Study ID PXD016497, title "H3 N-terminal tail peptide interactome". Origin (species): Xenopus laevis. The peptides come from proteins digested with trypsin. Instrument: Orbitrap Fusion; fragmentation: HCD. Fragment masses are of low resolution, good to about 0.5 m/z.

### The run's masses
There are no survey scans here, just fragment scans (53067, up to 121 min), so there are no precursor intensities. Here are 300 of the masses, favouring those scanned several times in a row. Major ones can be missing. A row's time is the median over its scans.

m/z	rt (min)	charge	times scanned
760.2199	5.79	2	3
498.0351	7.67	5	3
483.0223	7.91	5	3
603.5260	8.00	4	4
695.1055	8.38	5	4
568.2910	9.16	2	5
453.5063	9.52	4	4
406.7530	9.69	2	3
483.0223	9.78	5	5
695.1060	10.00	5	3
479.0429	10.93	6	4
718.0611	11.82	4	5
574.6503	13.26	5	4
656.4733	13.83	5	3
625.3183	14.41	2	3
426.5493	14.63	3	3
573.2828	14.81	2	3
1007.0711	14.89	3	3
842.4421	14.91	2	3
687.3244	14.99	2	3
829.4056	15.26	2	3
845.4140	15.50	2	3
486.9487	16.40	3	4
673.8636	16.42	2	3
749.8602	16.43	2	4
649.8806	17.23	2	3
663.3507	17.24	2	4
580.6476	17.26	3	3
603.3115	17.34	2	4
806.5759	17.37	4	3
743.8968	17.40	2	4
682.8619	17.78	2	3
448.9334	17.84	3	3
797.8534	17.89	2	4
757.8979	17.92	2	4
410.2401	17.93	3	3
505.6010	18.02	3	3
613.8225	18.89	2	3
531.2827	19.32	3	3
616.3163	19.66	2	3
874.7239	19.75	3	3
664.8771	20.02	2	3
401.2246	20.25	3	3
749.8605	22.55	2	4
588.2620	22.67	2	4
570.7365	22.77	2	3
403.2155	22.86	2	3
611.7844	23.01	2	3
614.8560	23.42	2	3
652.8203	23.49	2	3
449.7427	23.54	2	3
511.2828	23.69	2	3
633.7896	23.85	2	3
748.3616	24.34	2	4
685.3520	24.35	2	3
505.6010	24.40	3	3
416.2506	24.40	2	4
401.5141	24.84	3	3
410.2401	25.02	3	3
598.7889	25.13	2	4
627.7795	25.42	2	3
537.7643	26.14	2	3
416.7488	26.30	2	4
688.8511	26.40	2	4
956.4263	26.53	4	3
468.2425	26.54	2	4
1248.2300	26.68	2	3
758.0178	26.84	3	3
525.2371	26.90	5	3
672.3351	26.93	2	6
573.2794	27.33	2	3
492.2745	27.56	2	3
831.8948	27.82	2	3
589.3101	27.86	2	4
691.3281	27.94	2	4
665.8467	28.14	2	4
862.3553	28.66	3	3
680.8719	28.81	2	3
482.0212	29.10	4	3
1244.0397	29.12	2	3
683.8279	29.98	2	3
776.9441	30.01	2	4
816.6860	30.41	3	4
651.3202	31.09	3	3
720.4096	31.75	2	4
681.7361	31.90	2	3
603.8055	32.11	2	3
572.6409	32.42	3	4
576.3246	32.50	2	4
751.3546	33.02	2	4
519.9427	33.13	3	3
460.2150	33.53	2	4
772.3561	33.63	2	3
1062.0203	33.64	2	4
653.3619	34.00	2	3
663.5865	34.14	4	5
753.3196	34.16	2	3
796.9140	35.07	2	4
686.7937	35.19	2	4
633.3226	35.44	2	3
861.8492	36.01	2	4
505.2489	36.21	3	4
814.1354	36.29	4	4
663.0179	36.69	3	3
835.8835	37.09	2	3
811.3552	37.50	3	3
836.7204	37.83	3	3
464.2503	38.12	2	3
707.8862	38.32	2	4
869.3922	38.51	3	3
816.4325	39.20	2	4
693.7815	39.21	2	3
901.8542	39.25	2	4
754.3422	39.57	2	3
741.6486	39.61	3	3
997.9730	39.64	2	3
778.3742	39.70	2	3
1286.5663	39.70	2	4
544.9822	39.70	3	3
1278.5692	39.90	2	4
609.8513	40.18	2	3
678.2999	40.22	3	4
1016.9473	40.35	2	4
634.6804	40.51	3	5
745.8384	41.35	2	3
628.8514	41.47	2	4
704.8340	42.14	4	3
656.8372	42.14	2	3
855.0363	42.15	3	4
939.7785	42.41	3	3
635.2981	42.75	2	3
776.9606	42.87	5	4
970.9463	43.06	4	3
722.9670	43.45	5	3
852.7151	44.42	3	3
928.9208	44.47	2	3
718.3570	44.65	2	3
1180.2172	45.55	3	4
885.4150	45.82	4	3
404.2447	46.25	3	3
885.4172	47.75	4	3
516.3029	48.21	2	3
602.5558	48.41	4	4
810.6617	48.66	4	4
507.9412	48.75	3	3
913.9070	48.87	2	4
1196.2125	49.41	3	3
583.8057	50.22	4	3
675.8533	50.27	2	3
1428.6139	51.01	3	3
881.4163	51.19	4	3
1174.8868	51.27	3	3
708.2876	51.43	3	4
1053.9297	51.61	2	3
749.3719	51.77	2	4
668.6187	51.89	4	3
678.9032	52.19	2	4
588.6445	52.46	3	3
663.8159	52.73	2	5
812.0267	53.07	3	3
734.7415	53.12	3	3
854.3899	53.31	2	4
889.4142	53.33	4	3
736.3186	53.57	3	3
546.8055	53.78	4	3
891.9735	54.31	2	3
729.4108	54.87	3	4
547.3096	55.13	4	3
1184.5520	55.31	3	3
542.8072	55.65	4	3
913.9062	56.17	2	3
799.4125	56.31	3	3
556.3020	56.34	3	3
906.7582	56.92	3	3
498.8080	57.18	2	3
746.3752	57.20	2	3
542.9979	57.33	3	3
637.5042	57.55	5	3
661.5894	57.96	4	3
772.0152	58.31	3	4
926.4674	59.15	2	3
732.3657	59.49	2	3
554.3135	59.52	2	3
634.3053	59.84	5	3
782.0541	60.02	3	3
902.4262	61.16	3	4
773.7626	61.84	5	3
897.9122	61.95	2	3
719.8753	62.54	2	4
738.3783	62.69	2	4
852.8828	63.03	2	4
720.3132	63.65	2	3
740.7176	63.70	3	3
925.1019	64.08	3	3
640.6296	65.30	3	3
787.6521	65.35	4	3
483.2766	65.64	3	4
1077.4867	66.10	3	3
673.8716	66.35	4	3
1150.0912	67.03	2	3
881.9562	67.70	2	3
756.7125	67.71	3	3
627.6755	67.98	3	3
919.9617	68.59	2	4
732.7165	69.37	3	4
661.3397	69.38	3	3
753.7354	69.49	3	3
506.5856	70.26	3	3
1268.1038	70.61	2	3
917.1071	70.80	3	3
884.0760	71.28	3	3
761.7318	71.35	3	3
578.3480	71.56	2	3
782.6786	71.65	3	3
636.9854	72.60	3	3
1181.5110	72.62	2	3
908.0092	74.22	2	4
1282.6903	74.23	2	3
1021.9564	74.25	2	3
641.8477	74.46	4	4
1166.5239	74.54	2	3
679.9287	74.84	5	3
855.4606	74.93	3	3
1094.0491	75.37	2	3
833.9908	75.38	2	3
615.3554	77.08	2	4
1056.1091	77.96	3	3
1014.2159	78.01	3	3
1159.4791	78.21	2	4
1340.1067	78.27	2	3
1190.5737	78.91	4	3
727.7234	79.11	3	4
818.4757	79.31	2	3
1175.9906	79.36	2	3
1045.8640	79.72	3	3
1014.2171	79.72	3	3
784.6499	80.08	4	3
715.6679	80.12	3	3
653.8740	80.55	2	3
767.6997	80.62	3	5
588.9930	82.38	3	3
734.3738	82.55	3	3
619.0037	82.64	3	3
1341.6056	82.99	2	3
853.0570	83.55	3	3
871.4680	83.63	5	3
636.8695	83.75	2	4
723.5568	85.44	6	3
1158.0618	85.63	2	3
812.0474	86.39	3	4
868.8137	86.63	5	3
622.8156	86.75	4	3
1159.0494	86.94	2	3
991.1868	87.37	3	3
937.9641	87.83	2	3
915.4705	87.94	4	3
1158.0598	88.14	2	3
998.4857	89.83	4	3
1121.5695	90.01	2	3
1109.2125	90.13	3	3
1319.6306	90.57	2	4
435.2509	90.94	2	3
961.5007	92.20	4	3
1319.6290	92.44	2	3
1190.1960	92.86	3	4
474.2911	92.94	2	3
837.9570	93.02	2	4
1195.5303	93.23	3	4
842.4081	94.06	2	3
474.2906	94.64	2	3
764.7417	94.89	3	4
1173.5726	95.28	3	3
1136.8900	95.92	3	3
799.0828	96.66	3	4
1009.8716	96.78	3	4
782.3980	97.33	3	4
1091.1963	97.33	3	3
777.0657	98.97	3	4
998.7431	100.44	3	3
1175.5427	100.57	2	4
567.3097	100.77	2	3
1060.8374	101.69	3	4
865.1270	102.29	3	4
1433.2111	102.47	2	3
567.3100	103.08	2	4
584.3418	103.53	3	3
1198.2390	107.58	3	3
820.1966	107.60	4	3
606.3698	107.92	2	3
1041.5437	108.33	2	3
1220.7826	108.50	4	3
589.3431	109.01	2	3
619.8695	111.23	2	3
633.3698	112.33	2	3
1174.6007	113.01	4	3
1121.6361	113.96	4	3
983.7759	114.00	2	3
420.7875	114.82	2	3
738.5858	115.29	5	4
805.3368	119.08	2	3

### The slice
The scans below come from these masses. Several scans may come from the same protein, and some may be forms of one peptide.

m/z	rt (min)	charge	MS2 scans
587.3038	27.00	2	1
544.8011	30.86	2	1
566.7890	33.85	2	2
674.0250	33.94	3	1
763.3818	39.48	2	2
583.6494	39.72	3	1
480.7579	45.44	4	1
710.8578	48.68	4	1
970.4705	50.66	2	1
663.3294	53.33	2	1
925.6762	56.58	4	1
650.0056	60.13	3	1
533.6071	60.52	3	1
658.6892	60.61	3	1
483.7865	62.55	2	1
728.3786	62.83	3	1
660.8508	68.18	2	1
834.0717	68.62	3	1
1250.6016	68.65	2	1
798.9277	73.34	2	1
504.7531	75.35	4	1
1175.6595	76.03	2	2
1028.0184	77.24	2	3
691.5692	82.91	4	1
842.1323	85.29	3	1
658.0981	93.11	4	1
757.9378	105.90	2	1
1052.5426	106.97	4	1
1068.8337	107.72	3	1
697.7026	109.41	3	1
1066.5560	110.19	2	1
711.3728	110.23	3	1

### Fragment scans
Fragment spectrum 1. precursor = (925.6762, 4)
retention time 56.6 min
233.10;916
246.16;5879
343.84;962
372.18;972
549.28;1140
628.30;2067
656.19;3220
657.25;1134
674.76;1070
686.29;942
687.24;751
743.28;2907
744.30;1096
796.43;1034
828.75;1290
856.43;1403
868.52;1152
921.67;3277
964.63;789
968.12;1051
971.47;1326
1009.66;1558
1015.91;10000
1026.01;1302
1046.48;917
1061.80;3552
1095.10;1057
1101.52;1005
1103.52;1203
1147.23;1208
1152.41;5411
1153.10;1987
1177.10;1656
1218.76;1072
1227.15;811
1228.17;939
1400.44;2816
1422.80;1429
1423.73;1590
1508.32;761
Identified fragments: 246.16 y2; 549.28 y5; 686.29 y6; 343.84 y6^2+; 743.28 y7; 856.43 y8; 971.47 y9; 674.76 y12^2+; 1015.91 y29^3+; 1147.23 y32^3+; 656.19 b5; 1026.01 b19^2+; 1061.80 b20^2+; 1227.15 b23^2+; 1422.80 b26^2+; 1152.41 b32^3+; 1095.10 y21-18^2+; 233.10 a2; 628.30 a5; 372.18 b3-18 or y7^2+; 657.25 b5 M+1; 744.30 y7 M+1
Call: FLEEHPGGEEVLREQAGGDATETFEDIGHSTDAR
Confidence in the match: 0.90
Alternatives: none close
Source protein: Cytochrome b5 (cyb5a.L, Q6DE13)

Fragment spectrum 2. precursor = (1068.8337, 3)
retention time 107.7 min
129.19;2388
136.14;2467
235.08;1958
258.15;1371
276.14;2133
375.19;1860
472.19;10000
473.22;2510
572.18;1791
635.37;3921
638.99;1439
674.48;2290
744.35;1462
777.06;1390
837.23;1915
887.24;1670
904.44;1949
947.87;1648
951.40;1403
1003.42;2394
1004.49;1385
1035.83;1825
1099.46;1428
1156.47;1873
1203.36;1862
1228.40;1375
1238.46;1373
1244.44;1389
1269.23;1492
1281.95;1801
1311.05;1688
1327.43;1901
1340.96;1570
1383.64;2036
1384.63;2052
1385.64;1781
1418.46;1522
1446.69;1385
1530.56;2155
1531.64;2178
Identified fragments: 276.14 y2; 375.19 y3; 472.19 y4; 635.37 y5; 951.40 y8; 1327.43 y12; 1384.63 y13; 235.08 b2; 904.44 b9; 1003.42 b10; 638.99 b13^2+; 674.48 b14^2+; 1446.69 b15; 1228.40 b25^2+; 129.19 y1-18; 258.15 y2-18; 887.24 b9-17; 837.23 y7 or b17^2+; 136.14 imm. Y; 473.22 y4 M+1; 1004.49 b10 M+1; 1385.64 y13 M+1
Call: AYAGDIANQVASDAVQVFGGN(deam)GFNSDYPVEK
Confidence in the match: 0.40
Alternatives: AYAGDIANQVASDAVQVFGGNGFN(deam)SDYPVEK 0.35; AYAGDIANQVASDAVQVFGGNGFNSDYPVEK via the M+1 peak 0.05
Source protein: Medium-chain specific acyl-CoA dehydrogenase, mitochondrial (acadm.L, Q6DEB8), if the peptide is right

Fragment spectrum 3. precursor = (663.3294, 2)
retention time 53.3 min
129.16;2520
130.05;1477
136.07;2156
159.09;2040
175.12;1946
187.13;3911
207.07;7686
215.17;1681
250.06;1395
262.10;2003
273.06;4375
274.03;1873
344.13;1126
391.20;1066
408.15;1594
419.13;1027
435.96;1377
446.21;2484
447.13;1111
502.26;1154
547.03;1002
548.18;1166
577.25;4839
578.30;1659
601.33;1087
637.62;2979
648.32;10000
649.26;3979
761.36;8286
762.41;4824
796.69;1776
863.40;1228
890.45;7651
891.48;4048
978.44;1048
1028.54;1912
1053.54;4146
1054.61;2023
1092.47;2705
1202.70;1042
Identified fragments: 175.12 y1; 262.10 y2; 446.21 y4; 577.25 y5; 648.32 y6; 761.36 y7; 890.45 y8; 1053.54 y9; 159.09 b2; 273.06 b3; 419.13 b4-17; 548.18 b5-17; 863.40 b8-17; 408.15 a4; 136.07 imm. Y; 578.30 y5 M+1; 649.26 y6 M+1; 762.41 y7 M+1; 891.48 y8 M+1; 1054.61 y9 M+1
Call: TGNYELAMALSR
Confidence in the match: 0.99
Alternatives: none close
Source protein: Dolichyl-diphosphooligosaccharide--protein glycosyltransferase 48 kDa subunit (ddost, Q6GNR9)

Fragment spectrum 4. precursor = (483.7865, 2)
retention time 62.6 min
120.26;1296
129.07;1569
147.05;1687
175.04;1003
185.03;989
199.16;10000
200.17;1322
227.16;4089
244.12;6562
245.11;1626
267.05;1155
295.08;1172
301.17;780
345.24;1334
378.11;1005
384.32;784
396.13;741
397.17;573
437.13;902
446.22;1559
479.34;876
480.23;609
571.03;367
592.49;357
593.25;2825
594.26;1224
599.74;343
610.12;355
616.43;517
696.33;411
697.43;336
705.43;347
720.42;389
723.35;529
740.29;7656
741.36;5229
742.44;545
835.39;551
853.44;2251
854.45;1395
Identified fragments: 147.05 y1; 244.12 y2; 345.24 y3; 446.22 y4; 593.25 y5; 740.29 y6; 853.44 y7; 227.16 b2; 129.07 y1-18; 835.39 y7-18; 705.43 b6-18; 199.16 a2; 594.26 y5 M+1; 854.45 y7 M+1
Call: ILFFTTPK
Confidence in the match: 0.99
Alternatives: none close
Source protein: 26S proteasome non-ATPase regulatory subunit 8 (psmd8.L, A2RV94)

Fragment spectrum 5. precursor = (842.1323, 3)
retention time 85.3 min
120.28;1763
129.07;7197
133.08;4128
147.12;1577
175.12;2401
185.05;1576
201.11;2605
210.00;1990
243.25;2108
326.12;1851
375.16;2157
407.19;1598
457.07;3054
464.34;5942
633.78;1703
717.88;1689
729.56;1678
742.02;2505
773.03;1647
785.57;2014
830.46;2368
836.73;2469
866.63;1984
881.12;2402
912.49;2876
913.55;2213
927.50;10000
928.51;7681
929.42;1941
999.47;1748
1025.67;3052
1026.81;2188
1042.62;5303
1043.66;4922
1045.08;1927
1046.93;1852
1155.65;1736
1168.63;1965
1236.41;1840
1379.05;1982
Identified fragments: 175.12 y1; 375.16 y3; 729.56 y7; 830.46 y8; 927.50 y9; 464.34 y9^2+; 1042.62 y10; 1155.65 y11; 407.19 b7^2+; 912.49 b8; 457.07 b4 or b8^2+; 1025.67 b20^2+ or b9
Call: KEAQLNEVLAASNLDPTALAVVTR via the M+1 peak
Confidence in the match: 0.90
Alternatives: none close
Source protein: Dynein regulatory complex subunit 4 (gas8.S, Q4KLW4)

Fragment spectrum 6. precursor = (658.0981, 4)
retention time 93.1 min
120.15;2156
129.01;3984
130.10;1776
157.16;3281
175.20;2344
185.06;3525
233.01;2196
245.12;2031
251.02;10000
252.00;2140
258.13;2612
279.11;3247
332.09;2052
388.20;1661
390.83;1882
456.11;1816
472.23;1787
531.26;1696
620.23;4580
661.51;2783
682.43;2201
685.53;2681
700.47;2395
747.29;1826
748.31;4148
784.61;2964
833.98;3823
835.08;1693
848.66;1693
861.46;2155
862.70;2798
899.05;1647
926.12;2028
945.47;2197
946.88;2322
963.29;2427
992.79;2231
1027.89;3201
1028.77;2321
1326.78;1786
Identified fragments: 388.20 y3; 620.23 y10^2+; 848.66 y14^2+; 963.29 y16^2+; 1027.89 y18^2+; 685.53 y18^3+; 279.11 b2; 748.31 b20^3+; 129.01 y1-18; 258.13 y2-17; 251.02 a2; 784.61 y13^2+ or y21^3+; 120.15 imm. F
Call: MFLALAGDDKEISPHELFNILQK
Confidence in the match: 0.90
Alternatives: none close
Source protein: Calpain-2 catalytic subunit (capn2.L, Q6P415)

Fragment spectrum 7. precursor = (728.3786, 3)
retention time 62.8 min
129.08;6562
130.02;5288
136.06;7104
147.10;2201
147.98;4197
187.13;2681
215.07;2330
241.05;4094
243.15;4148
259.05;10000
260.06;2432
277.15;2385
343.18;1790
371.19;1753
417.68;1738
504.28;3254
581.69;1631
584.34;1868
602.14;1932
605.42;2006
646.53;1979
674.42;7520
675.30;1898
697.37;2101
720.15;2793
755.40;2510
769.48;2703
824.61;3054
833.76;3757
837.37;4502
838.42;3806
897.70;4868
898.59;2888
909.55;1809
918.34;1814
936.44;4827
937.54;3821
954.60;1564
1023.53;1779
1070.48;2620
Identified fragments: 147.98 y1; 277.15 y2; 755.40 y13^2+; 954.60 y17^2+; 504.28 b4; 837.37 b7; 936.44 b8; 1023.53 b9; 720.15 b13^2+; 769.48 b14^2+; 833.76 b15^2+; 371.19 b3-18; 824.61 b15-18^2+; 259.05 y2-18 or b2-17; 897.70 b16^2+ or y16^2+; 136.06 imm. Y
Call: KFLDGIYVSEKGTVQQLEE
Confidence in the match: 0.99
Alternatives: none close
Source protein: Large ribosomal subunit protein uL6 (XELAEV_18008996mg, A0A974I0J7)

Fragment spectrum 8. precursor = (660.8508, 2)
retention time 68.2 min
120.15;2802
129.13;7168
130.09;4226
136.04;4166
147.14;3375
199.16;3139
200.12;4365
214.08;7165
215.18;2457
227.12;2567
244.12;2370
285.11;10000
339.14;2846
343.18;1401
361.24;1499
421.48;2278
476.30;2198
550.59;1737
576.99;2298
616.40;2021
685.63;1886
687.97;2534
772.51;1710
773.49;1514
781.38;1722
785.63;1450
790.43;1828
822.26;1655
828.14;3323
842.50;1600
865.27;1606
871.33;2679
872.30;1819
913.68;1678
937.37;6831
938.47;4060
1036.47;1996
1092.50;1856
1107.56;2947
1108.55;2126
Identified fragments: 147.14 y1; 361.24 y3; 476.30 y4; 790.43 y6; 937.37 y7; 1036.47 y8; 1107.56 y9; 214.08 b2; 285.11 b3; 129.13 y1-18; 343.18 y3-18; 120.15 imm. F; 938.47 y7 M+1; 1108.55 y9 M+1
Call: VNAVFQWDITK
Confidence in the match: 0.99
Alternatives: none close
Source protein: Peroxisomal multifunctional enzyme type 2 (hsd17b4.L, Q6GMC3)

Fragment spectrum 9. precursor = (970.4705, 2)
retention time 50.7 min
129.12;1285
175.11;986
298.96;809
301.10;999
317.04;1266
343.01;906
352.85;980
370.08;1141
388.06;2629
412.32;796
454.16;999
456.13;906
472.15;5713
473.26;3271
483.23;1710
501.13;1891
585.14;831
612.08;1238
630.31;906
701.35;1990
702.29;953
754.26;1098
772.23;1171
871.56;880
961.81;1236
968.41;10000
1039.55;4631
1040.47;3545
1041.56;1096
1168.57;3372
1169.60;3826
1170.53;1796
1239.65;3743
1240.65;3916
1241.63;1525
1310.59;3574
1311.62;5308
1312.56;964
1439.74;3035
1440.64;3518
Identified fragments: 175.11 y1; 472.15 y4; 871.56 y8; 968.41 y9; 1039.55 y10; 1168.57 y11; 1239.65 y12; 1310.59 y13; 1439.74 y14; 317.04 b4; 388.06 b5; 501.13 b6; 630.31 b7; 701.35 b8; 772.23 b9; 454.16 y4-18; 298.96 b4-18; 370.08 b5-18; 483.23 b6-18; 612.08 b7-18; 754.26 b9-18; 585.14 y5 or y11^2+; 702.29 b8 M+1; 1040.47 y10 M+1
Call: SGGDALEAAEAPANTLPAER
Confidence in the match: 0.99
Alternatives: none close
Source protein: Glycylpeptide N-tetradecanoyltransferase (nmt1.L, Q7ZYT2)

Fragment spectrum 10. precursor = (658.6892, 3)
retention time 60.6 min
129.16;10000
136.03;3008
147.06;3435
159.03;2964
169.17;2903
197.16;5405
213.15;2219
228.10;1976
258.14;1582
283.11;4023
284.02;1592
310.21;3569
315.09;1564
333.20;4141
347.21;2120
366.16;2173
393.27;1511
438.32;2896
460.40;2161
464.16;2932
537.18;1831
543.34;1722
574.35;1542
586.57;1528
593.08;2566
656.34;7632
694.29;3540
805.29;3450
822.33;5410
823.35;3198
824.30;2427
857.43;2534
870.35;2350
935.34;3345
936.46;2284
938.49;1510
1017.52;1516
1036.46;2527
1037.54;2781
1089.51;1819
Identified fragments: 147.06 y1; 333.20 y2; 464.16 y3; 593.08 y4; 694.29 y5; 822.33 y6; 935.34 y7; 1036.46 y8; 347.21 b3; 543.34 b5; 656.34 b6; 938.49 b9; 315.09 y2-18; 805.29 y6-17 or y14-18^2+; 159.03 imm. W; 823.35 y6 M+1; 936.46 y7 M+1
Call: FAKPVLPGQTLQTEMWK
Confidence in the match: 0.99
Alternatives: none close
Source protein: Peroxisomal multifunctional enzyme type 2 (hsd17b4.L, Q6GMC3)

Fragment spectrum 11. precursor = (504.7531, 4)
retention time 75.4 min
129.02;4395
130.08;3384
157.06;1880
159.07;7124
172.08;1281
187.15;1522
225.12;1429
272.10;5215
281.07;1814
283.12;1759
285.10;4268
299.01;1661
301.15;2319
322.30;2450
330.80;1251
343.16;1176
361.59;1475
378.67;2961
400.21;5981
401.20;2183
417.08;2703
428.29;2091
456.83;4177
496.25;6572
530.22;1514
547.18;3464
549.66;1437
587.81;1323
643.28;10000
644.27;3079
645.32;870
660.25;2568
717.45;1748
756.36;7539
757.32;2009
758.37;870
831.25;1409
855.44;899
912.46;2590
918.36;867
Identified fragments: 272.10 y2; 496.25 y4; 643.28 y5; 322.30 y5^2+; 756.36 y6; 378.67 y6^2+; 855.44 y7; 912.46 y8; 456.83 y8^2+; 549.66 y9^2+; 285.10 b2; 400.21 b3; 547.18 b4; 660.25 b5; 330.80 b5^2+; 831.25 b7; 918.36 b8; 157.06 y1-18; 159.07 imm. W; 401.20 b3 M+1; 644.27 y5 M+1; 757.32 y6 M+1
Call: FHDFLGNSWGVLFSHPR
Confidence in the match: 0.99
Alternatives: none close
Source protein: Peroxiredoxin-6 (prdx6.S, Q7SYQ4)

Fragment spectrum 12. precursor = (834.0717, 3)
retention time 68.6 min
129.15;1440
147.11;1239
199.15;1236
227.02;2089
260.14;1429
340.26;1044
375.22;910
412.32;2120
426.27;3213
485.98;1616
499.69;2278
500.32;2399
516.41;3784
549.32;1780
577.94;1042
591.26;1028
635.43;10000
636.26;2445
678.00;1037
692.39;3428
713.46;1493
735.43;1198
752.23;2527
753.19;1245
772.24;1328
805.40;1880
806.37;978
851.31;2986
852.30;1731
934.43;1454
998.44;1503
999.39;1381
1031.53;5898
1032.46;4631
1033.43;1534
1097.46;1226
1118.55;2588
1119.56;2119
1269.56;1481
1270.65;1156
Identified fragments: 147.11 y1; 260.14 y2; 375.22 y3; 591.26 y5; 692.39 y6; 805.40 y7; 934.43 y8; 1031.53 y9; 516.41 y9^2+; 1118.55 y10; 851.31 b7; 426.27 b7^2+; 998.44 b8; 499.69 b8^2+; 1097.46 b9; 549.32 b9^2+; 577.94 b10^2+; 1269.56 b11; 635.43 b11^2+; 735.43 b13^2+; 129.15 y1-18; 199.15 b2-17; 752.23 b6 or y14^2+; 806.37 y7 M+1; 852.30 b7 M+1; 1032.46 y9 M+1; 1119.56 y10 M+1; 1270.65 b11 M+1
Call: SQDHFHVFVGDLSPEITTDDIK
Confidence in the match: 0.99
Alternatives: none close
Source protein: a variant or close relative of RRM domain-containing protein (XELAEV_18020360mg, A0A974HQY0)

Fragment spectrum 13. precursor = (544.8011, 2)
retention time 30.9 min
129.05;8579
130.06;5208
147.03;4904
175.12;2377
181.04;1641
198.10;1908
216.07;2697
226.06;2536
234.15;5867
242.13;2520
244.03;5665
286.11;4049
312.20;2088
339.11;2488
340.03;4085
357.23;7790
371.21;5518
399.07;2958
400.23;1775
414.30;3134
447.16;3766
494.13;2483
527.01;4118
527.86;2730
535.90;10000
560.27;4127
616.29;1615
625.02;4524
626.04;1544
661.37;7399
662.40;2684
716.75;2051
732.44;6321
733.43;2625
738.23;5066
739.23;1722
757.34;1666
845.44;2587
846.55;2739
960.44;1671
Identified fragments: 147.03 y1; 234.15 y2; 447.16 y4; 560.27 y5; 661.37 y6; 732.44 y7; 845.44 y8; 960.44 y9; 244.03 b2; 357.23 b3; 129.05 y1-18; 226.06 b2-18; 339.11 b3-18; 340.03 b3-17; 216.07 a2; 535.90 parent-18^2+; 662.40 y6 M+1; 733.43 y7 M+1
Call: QDLATLNVSK
Confidence in the match: 0.99
Alternatives: none close
Source protein: protein-synthesizing GTPase (eif2s3.S, Q7ZY57)

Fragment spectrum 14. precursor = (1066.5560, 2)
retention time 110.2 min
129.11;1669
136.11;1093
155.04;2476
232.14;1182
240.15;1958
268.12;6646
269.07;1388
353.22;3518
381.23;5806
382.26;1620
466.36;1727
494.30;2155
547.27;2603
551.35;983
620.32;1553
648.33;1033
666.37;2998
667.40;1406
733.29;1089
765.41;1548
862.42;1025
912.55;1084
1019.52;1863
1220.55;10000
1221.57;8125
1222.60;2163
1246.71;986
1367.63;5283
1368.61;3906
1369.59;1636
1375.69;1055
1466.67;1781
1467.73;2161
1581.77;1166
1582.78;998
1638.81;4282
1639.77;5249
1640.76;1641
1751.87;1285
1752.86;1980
Identified fragments: 232.14 y2; 547.27 y5; 733.29 y7; 862.42 y8; 1220.55 y11; 1367.63 y12; 1466.67 y13; 1581.77 y14; 1638.81 y15; 1751.87 y16; 155.04 b2; 268.12 b3; 381.23 b4; 494.30 b5; 551.35 b6; 666.37 b7; 765.41 b8; 912.55 b9; 648.33 b7-18; 240.15 a3; 353.22 a4; 466.36 a5; 382.26 b4 M+1; 667.40 b7 M+1; 1221.57 y11 M+1; 1368.61 y12 M+1; 1582.78 y14 M+1; 1639.77 y15 M+1
Call: PGILLGDVFPNFEADTTIGR
Confidence in the match: 0.99
Alternatives: none close
Source protein: Peroxiredoxin-6 (prdx6.S, Q7SYQ4)

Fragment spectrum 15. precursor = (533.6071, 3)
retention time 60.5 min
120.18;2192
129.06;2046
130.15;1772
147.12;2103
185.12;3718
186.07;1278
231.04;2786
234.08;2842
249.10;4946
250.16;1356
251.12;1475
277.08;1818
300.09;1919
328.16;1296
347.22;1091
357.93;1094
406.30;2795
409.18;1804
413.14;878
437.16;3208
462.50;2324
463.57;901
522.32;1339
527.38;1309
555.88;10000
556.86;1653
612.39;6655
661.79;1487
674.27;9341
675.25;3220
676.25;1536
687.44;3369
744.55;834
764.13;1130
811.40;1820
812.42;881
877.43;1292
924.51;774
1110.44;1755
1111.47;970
Identified fragments: 147.12 y1; 234.08 y2; 347.22 y3; 674.27 y6; 811.40 y7; 406.30 y7^2+; 924.51 y8; 527.38 y9^2+; 1110.44 y10; 555.88 y10^2+; 612.39 y11^2+; 661.79 y12^2+; 277.08 b2; 129.06 y1-18; 249.10 a2; 120.18 imm. F; 812.42 y7 M+1; 1111.47 y10 M+1
Call: EFVIGELHPDDLSK
Confidence in the match: 0.99
Alternatives: none close
Source protein: Cytochrome b5 (cyb5a.L, Q6DE13)

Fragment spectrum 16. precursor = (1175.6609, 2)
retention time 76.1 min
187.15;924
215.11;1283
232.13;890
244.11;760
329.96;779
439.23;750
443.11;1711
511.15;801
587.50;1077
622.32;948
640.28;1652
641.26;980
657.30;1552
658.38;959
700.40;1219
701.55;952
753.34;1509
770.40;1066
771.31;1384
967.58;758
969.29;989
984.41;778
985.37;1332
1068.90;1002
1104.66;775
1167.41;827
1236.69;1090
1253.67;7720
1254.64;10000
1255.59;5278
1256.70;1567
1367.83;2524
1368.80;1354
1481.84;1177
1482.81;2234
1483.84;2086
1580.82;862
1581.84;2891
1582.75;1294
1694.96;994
Identified fragments: 232.13 y2; 587.50 y5; 700.40 y6; 1253.67 y11; 1481.84 y13; 1580.82 y14; 1068.90 y19^2+; 215.11 b2; 657.30 b6; 770.40 b7; 984.41 b9; 1236.69 y11-17; 511.15 b5-18; 640.28 b6-17; 753.34 b7-17; 967.58 b9-17; 187.15 a2; 1167.41 parent-17^2+
Call: TILSNQIVDIPQNVDINLKGR
Confidence in the match: 0.90
Alternatives: none close
Source protein: Large ribosomal subunit protein uL6 (XELAEV_18008996mg, A0A974I0J7)

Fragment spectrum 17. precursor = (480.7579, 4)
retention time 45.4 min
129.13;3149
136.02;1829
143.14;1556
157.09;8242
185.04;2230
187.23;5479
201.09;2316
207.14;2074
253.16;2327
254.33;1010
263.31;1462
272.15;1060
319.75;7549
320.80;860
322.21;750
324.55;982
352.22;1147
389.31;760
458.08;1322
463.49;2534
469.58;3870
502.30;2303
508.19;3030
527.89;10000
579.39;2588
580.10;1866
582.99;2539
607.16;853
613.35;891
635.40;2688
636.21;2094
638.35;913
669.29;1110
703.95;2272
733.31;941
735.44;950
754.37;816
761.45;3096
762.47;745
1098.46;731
Identified fragments: 272.15 y2; 263.31 y4^2+; 638.35 y5; 527.89 y9^2+; 352.22 y9^3+; 635.40 y11^2+; 703.95 y12^2+; 469.58 y12^3+; 761.45 y13^2+; 508.19 y13^3+; 579.39 y15^3+; 185.04 b2; 735.44 y6-18; 157.09 a2 or y1-18; 319.75 y5^2+ or y8^3+; 582.99 y10-18^2+ or b16^3+
Call: ALTIDHSQPFGDLPRPR
Confidence in the match: 0.99
Alternatives: none close
Source protein: AKT1 substrate 1 (Proline rich) S homeolog (akt1s1.S, Q6NRT7)

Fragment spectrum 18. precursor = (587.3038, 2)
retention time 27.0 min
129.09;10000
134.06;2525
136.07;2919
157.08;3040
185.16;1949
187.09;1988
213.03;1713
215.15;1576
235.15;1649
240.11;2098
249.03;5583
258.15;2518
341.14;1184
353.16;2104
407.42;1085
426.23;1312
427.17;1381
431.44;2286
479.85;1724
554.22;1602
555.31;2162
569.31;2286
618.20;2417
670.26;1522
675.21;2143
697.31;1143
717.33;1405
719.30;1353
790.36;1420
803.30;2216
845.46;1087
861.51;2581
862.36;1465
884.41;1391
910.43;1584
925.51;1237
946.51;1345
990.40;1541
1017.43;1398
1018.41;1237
Identified fragments: 134.06 y1; 249.03 y2; 675.21 y6; 803.30 y7; 1017.43 y9; 157.08 b2; 258.15 b3; 697.31 b7; 925.51 b9; 240.11 b3-18; 353.16 b4-18; 129.09 a2
Call: GVTIKPTIDDD
Confidence in the match: 0.60
Alternatives: GVTIKPTVEDD 0.30
Different peptides fit this precursor.

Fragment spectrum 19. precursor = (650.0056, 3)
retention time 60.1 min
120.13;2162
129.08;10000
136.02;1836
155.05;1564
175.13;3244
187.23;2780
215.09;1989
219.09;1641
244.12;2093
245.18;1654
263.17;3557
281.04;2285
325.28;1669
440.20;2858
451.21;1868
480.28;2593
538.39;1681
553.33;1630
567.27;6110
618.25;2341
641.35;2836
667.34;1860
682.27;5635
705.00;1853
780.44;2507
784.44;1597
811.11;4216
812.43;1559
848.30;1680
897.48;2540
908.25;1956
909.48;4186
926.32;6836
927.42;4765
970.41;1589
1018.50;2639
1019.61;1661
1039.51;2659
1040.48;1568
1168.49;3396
Identified fragments: 175.13 y1; 480.28 y4; 567.27 y5; 682.27 y6; 926.32 y8; 1039.51 y9; 1168.49 y10; 641.35 y11^2+; 812.43 y15^2+; 325.28 b3; 667.34 b7; 780.44 b8; 909.48 b9; 908.25 y8-18; 120.13 imm. F; 927.42 y8 M+1; 1040.48 y9 M+1
Call: KVPGITAIELDEDSGTFR
Confidence in the match: 0.99
Alternatives: none close
Source protein: RNA-binding protein fxr1-A (fxr1-a, P51115) (or a close relative)

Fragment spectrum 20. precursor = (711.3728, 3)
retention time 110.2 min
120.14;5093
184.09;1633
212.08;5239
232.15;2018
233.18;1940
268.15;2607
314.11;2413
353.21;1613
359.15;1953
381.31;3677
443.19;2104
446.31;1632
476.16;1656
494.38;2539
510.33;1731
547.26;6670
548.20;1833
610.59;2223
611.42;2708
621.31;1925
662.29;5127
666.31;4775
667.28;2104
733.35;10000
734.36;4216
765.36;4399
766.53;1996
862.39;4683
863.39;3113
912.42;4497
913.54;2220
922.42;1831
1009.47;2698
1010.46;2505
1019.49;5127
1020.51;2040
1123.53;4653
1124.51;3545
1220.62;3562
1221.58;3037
The same neutral mass as scan 14, at another charge and at about the same time. The peaks in common include that scan's b7, b8, b9, y2, y5, y7, y8 and y11.
Identified fragments: 232.15 y2; 446.31 y4; 547.26 y5; 662.29 y6; 733.35 y7; 862.39 y8; 1009.47 y9; 1220.62 y11; 610.59 y11^2+; 268.15 b3; 381.31 b4; 494.38 b5; 666.31 b7; 765.36 b8; 912.42 b9; 353.21 a4; 1123.53 y10 or b11; 120.14 imm. F; 548.20 y5 M+1; 667.28 b7 M+1; 734.36 y7 M+1; 766.53 b8 M+1; 863.39 y8 M+1; 913.54 b9 M+1; 1221.58 y11 M+1
Call: PGILLGDVFPNFEADTTIGR
Confidence in the match: 0.99
Alternatives: none close
Source protein: Peroxiredoxin-6 (prdx6.S, Q7SYQ4)

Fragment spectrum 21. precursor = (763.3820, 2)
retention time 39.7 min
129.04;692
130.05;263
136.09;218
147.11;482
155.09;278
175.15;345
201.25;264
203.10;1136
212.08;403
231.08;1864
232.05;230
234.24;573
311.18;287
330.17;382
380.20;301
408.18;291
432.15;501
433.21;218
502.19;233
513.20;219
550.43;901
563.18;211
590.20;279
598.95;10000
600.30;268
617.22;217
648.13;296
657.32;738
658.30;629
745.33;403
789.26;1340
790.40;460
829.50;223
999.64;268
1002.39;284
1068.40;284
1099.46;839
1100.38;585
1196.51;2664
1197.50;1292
Identified fragments: 147.11 y1; 234.24 y2; 563.18 y5; 789.26 y7; 1002.39 y9; 1099.46 y10; 550.43 y10^2+; 1196.51 y11; 598.95 y11^2+; 231.08 b2; 330.17 b3; 129.04 y1-18; 203.10 a2; 790.40 y7 M+1; 1100.38 y10 M+1; 1197.50 y11 M+1
Call: VMVPPNVPEEEASK
Confidence in the match: 0.99
Alternatives: none close
Source protein: Peroxiredoxin-6 (prdx6.S, Q7SYQ4)

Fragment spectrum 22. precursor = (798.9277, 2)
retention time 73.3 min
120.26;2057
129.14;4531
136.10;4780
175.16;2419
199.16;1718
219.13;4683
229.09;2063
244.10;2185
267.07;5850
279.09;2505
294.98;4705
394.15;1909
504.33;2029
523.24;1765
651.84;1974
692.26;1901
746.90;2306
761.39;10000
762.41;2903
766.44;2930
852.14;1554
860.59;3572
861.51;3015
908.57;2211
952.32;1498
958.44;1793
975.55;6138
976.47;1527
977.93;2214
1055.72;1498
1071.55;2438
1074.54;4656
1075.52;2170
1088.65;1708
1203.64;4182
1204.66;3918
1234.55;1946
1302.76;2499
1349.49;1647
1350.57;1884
Identified fragments: 761.39 y6; 860.59 y7; 975.55 y8; 1074.54 y9; 1203.64 y10; 1302.76 y11; 651.84 y11^2+; 294.98 b2; 394.15 b3; 523.24 b4; 129.14 y1-18; 958.44 y8-17; 267.07 a2; 762.41 y6 M+1; 976.47 y8 M+1; 1075.52 y9 M+1; 1204.66 y10 M+1
Call: YMVEVDVPFLTRK
Confidence in the match: 0.99
Alternatives: none close
Source protein: MGC82636 protein (MGC82636, Q6GPT0)

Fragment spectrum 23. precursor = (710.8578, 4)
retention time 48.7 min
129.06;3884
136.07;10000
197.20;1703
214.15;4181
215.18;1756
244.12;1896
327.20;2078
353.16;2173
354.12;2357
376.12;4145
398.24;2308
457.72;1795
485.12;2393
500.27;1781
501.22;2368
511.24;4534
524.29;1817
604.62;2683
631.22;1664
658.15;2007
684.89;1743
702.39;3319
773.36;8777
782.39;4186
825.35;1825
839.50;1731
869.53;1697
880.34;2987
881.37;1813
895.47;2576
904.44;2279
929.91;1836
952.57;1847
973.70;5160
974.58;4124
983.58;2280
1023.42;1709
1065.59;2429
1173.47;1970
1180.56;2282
Identified fragments: 524.29 y4; 327.20 y5^2+; 684.89 y11^2+; 929.91 y15^2+; 244.12 b2; 511.24 b5; 773.36 b21^3+; 1065.59 b11-18; 129.06 a1; 782.39 y6 or b8; 895.47 y7 or b9; 973.70 y16^2+ or b18^2+
Call: RSPAVVDGISTEEMSKEELEEHIVR
Confidence in the match: 0.90
Alternatives: none close
Source protein: Dynein regulatory complex subunit 4 (gas8.S, Q4KLW4)

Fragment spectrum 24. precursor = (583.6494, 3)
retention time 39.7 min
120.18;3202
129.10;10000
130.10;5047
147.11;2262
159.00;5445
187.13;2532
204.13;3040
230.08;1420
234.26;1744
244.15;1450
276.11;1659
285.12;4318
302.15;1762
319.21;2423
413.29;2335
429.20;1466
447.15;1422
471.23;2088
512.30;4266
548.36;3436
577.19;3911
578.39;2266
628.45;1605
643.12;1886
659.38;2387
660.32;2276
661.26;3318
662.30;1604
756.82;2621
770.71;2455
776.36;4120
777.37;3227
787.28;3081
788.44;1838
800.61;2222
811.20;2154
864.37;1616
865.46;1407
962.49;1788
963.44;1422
Identified fragments: 147.11 y1; 204.13 y2; 319.21 y3; 447.15 y4; 548.36 y5; 661.26 y6; 776.36 y7; 962.49 y8; 811.20 y14^2+; 413.29 b4; 512.30 b5; 659.38 b6; 129.10 y1-18; 187.13 y2-17; 302.15 y3-17; 429.20 y4-18; 120.18 imm. F; 159.00 imm. W; 662.30 y6 M+1
Call: KVNAVFQWDITKDGK
Confidence in the match: 0.99
Alternatives: none close
Source protein: Peroxisomal multifunctional enzyme type 2 (hsd17b4.L, Q6GMC3)

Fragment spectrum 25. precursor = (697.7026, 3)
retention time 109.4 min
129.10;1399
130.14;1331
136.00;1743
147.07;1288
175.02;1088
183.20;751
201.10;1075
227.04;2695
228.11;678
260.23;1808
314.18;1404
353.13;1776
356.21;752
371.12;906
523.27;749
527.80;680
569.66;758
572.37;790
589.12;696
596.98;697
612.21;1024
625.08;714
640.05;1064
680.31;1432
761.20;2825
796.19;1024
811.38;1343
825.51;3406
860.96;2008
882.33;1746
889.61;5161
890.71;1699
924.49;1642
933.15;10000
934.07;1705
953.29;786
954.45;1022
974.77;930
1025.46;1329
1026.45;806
Identified fragments: 147.07 y1; 260.23 y2; 680.31 y5; 811.38 y6; 882.33 y7; 953.29 y8; 761.20 y13^2+; 825.51 y14^2+; 860.96 y15^2+; 889.61 y16^2+; 933.15 y17^2+; 227.04 b2; 314.18 b3; 371.12 b4; 1025.46 b10; 569.66 b11^2+; 129.10 y1-18; 353.13 b4-18; 136.00 imm. Y; 1026.45 b10 M+1
Call: (ac)-ALSGAEGLRQLAAMYEQLK
Confidence in the match: 0.99
Alternatives: none close
Source protein: 26S proteasome non-ATPase regulatory subunit 8 (psmd8.L, A2RV94)

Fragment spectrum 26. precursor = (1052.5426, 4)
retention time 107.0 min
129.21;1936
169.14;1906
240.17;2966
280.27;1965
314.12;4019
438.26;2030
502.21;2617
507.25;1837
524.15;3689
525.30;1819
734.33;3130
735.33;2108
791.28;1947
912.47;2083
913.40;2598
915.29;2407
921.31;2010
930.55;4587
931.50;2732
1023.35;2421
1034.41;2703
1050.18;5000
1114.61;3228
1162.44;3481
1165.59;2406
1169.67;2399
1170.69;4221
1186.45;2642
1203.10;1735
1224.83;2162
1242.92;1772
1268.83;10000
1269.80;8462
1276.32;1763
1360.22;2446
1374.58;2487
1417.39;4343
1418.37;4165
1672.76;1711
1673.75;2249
Identified fragments: 502.21 y4; 1114.61 y9; 1672.76 y15; 1050.18 y19^2+; 1169.67 y22^2+; 1268.83 y24^2+; 1417.39 y27^2+; 314.12 b3; 524.15 b5; 734.33 b7; 930.55 b9; 1374.58 b13; 129.21 y1-18; 507.25 b5-17; 912.47 b9-18; 913.40 b9-17; 931.50 b9 M+1
Call: QNAPIPLPVPFSLPTVPTPAAPISEPSTTTAPEEEKPEEK
Confidence in the match: 0.90
Alternatives: none close
Source protein: a variant or close relative of UV excision repair protein RAD23 (rad23b.L, Q505M5)

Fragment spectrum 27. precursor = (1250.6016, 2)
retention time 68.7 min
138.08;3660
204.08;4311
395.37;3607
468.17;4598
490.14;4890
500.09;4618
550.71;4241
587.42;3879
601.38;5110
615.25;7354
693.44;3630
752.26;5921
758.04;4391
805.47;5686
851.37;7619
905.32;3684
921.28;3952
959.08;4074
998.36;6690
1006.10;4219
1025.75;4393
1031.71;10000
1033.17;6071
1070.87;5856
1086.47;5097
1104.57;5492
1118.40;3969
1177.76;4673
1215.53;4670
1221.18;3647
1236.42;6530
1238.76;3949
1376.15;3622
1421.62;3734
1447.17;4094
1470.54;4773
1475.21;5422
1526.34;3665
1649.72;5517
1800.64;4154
Same neutral mass as scan 12, at another charge and at about the same time. The peaks in common include that scan's b7, b8, y7 and y9.
Identified fragments: 490.14 y4; 805.47 y7; 1031.71 y9; 1649.72 y15; 468.17 b4; 615.25 b5; 752.26 b6; 851.37 b7; 998.36 b8; 1006.10 b18^2+; 1177.76 b21^2+
Call: SQDHFHVFVGDLSPEITTDDIK
Confidence in the match: 0.99
Alternatives: none close
Source protein: a variant or close relative of RRM domain-containing protein (XELAEV_18020360mg, A0A974HQY0)

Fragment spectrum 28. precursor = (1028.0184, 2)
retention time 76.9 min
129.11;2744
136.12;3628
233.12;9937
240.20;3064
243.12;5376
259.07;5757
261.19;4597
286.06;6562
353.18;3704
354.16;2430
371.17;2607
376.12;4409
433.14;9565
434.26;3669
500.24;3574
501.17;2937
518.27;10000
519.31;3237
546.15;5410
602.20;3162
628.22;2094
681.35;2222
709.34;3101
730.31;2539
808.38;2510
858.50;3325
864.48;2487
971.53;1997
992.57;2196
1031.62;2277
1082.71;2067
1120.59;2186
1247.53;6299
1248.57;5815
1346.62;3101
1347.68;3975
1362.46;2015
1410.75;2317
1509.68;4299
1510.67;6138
Relative to scan 7, this peptide measures about 128.09 Da lighter. Moved by the same mass: scan 7's b4 to 376.12 (b3 here), b7 to 709.34 (b6 here), b8 to 808.38 (b7 here).
Identified fragments: 518.27 y4; 1031.62 y9; 1247.53 y11; 1346.62 y12; 1509.68 y13; 261.19 b2; 376.12 b3; 433.14 b4; 546.15 b5; 709.34 b6; 808.38 b7; 259.07 y2-18; 628.22 y5-18; 243.12 b2-18; 233.12 a2; 681.35 a6; 136.12 imm. Y; 434.26 b4 M+1; 519.31 y4 M+1; 1248.57 y11 M+1
Call: FLDGIYVSEKGTVQQLEE
Confidence in the match: 0.90
Alternatives: none close
Source protein: Large ribosomal subunit protein uL6 (XELAEV_18008996mg, A0A974I0J7)

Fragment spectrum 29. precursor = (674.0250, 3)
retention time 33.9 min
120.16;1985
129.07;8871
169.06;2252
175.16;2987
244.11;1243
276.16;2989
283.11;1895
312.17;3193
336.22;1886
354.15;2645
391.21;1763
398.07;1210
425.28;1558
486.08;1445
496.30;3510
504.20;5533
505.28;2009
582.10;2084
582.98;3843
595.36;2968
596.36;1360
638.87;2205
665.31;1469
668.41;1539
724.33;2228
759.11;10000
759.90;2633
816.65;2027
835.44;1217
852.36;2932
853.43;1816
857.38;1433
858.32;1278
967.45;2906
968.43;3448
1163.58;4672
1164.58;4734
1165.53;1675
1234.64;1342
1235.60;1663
Identified fragments: 175.16 y1; 312.17 y2; 425.28 y3; 496.30 y4; 595.36 y5; 724.33 y6; 852.36 y7; 967.45 y8; 1163.58 y10; 1234.64 y11; 759.11 y14^2+; 816.65 y15^2+; 504.20 b4; 857.38 b8; 835.44 y7-17; 120.16 imm. F; 505.28 b4 M+1; 596.36 y5 M+1; 853.43 y7 M+1
Call: (ac)-AFKDPGKAPVDQEVAIHR
Confidence in the match: 0.99
Alternatives: none close
Source protein: Small ribosomal subunit protein uS10 (rps20, P23403)

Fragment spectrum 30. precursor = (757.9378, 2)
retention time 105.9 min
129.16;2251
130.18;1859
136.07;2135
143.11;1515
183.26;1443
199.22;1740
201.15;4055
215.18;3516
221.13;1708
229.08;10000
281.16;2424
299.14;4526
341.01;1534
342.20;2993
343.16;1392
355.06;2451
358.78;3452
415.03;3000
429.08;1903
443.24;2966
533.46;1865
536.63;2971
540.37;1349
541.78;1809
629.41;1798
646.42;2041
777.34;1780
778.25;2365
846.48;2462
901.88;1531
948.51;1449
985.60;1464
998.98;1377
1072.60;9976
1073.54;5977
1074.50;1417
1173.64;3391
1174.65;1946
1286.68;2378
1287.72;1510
Identified fragments: 533.46 y5; 646.42 y6; 846.48 y8; 1072.60 y10; 1173.64 y11; 1286.68 y12; 229.08 b2; 342.20 b3; 443.24 b4; 540.37 b5; 129.16 y1-18; 629.41 y6-17; 201.15 a2; 1073.54 y10 M+1; 1174.65 y11 M+1; 1287.72 y12 M+1
Call: VEITPESILSVLSK
Confidence in the match: 0.99
Alternatives: none close
Source protein: Regulation of nuclear pre-mRNA domain-containing protein 2 (rprd2.L, A0A1L8FBU2)

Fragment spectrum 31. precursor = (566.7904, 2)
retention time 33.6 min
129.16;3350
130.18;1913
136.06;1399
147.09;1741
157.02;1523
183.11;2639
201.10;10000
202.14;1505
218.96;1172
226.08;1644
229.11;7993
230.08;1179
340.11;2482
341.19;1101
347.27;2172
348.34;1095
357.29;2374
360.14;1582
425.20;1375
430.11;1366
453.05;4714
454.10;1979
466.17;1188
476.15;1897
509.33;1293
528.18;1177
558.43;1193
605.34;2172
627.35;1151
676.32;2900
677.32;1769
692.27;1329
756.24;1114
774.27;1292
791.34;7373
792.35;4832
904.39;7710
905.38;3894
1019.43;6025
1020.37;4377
Identified fragments: 147.09 y1; 347.27 y3; 476.15 y4; 605.34 y5; 676.32 y6; 791.34 y7; 904.39 y8; 453.05 y8^2+; 1019.43 y9; 229.11 b2; 528.18 b5; 129.16 y1-18; 201.10 a2; 792.35 y7 M+1; 905.38 y8 M+1; 1020.37 y9 M+1
Call: IDIDAEETVK
Confidence in the match: 0.99
Alternatives: none close
Source protein: UV excision repair protein RAD23 (rad23b.L, Q505M5)

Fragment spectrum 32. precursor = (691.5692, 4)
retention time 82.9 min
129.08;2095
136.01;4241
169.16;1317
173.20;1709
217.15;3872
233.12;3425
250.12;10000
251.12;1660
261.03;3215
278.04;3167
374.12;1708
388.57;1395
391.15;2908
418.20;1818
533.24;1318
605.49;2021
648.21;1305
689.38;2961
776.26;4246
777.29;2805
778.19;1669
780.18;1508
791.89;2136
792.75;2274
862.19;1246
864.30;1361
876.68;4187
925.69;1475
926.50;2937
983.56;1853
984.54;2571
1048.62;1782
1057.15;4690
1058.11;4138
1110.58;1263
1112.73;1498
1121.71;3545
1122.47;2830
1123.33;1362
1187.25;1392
Identified fragments: 418.20 y3; 533.24 y4; 689.38 y6; 776.26 y7; 388.57 y7^2+; 876.68 y15^2+; 983.56 y17^2+; 1057.15 y18^2+; 1121.71 y19^2+; 1187.25 y20^2+; 791.89 y20^3+; 278.04 b2; 391.15 b3; 129.08 y1-18; 261.03 b2-17; 374.12 b3-17; 250.12 a2; 136.01 imm. Y
Call: NYIMEFDVGREFEEDLSGVDDRK
Confidence in the match: 0.99
Alternatives: none close
Source protein: Cytosolic fatty-acid binding proteins domain-containing protein (XELAEV_18027898mg, A0A974CYF3)

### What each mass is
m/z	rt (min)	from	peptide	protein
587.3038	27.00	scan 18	GVTIKPTIDDD (uncertain)	-
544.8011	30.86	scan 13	QDLATLNVSK	eif2s3.S
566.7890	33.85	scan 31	IDIDAEETVK	rad23b.L
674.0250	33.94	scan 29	(ac)-AFKDPGKAPVDQEVAIHR	rps20
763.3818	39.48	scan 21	VMVPPNVPEEEASK	prdx6.S
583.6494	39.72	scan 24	KVNAVFQWDITKDGK	hsd17b4.L
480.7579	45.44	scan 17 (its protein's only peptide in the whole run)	ALTIDHSQPFGDLPRPR	akt1s1.S (rests on one peptide)
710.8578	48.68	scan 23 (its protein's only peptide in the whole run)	RSPAVVDGISTEEMSKEELEEHIVR	gas8.S (rests on one peptide)
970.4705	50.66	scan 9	SGGDALEAAEAPANTLPAER	nmt1.L
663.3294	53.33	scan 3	TGNYELAMALSR	ddost
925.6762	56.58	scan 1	FLEEHPGGEEVLREQAGGDATETFEDIGHSTDAR	cyb5a.L
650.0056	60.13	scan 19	KVPGITAIELDEDSGTFR	fxr1-a (or a close relative)
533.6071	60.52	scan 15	EFVIGELHPDDLSK	cyb5a.L
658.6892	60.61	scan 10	FAKPVLPGQTLQTEMWK	hsd17b4.L
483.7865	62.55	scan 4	ILFFTTPK	psmd8.L
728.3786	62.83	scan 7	KFLDGIYVSEKGTVQQLEE	Large ribosomal subunit protein uL6 (A0A974I0J7)
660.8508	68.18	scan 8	VNAVFQWDITK	hsd17b4.L
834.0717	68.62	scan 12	SQDHFHVFVGDLSPEITTDDIK	a variant or close relative of RRM domain-containing protein (A0A974HQY0)
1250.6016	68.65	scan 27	SQDHFHVFVGDLSPEITTDDIK	a variant or close relative of RRM domain-containing protein (A0A974HQY0)
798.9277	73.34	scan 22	YMVEVDVPFLTRK	MGC82636 protein (Q6GPT0)
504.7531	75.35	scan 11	FHDFLGNSWGVLFSHPR	prdx6.S
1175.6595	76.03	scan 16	TILSNQIVDIPQNVDINLKGR	Large ribosomal subunit protein uL6 (A0A974I0J7)
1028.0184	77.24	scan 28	FLDGIYVSEKGTVQQLEE	Large ribosomal subunit protein uL6 (A0A974I0J7)
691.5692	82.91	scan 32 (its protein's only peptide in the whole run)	NYIMEFDVGREFEEDLSGVDDRK	Cytosolic fatty-acid binding proteins domain-containing protein (A0A974CYF3) (rests on one peptide)
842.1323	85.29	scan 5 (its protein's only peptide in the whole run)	KEAQLNEVLAASNLDPTALAVVTR via the M+1 peak	gas8.S (rests on one peptide)
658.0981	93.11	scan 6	MFLALAGDDKEISPHELFNILQK	capn2.L
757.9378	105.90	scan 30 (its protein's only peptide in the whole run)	VEITPESILSVLSK	rprd2.L (rests on one peptide)
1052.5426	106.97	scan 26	QNAPIPLPVPFSLPTVPTPAAPISEPSTTTAPEEEKPEEK	a variant or close relative of rad23b.L
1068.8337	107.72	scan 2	AYAGDIANQVASDAVQVFGGN(deam)GFNSDYPVEK (only a guess)	acadm.L, if the peptide is right
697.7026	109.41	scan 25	(ac)-ALSGAEGLRQLAAMYEQLK	psmd8.L
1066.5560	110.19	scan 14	PGILLGDVFPNFEADTTIGR	prdx6.S
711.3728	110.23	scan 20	PGILLGDVFPNFEADTTIGR	prdx6.S

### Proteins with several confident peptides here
- Scans 1 and 15: 2 peptides of Cytochrome b5 (cyb5a.L, Q6DE13). These scans cover residues 38-71 and 76-89 of its 132 residues.
- Scans 4 and 25: 2 peptides of 26S proteasome non-ATPase regulatory subunit 8 (psmd8.L, A2RV94). These scans cover residues 2-20 and 211-218 of its 271 residues.
- Scans 5 and 23: 2 peptides of Dynein regulatory complex subunit 4 (gas8.S, Q4KLW4). These scans cover residues 19-43 and 387-410 of its 484 residues.
- Scans 7, 16 and 28: 3 peptides of Large ribosomal subunit protein uL6 (XELAEV_18008996mg, A0A974I0J7). These scans cover residues 98-118 and 271-289 of its 289 residues.
- Scans 8, 10 and 24: 3 peptides of Peroxisomal multifunctional enzyme type 2 (hsd17b4.L, Q6GMC3). These scans cover residues 566-582 and 649-663 of its 741 residues.
- Scans 11, 14, 20 and 21: 3 peptides of Peroxiredoxin-6 (prdx6.S, Q7SYQ4). These scans cover residues 2-21, 24-40 and 186-199 of its 224 residues.
- Scans 26 and 31: 2 peptides of UV excision repair protein RAD23 (rad23b.L, Q505M5) or of its close relatives.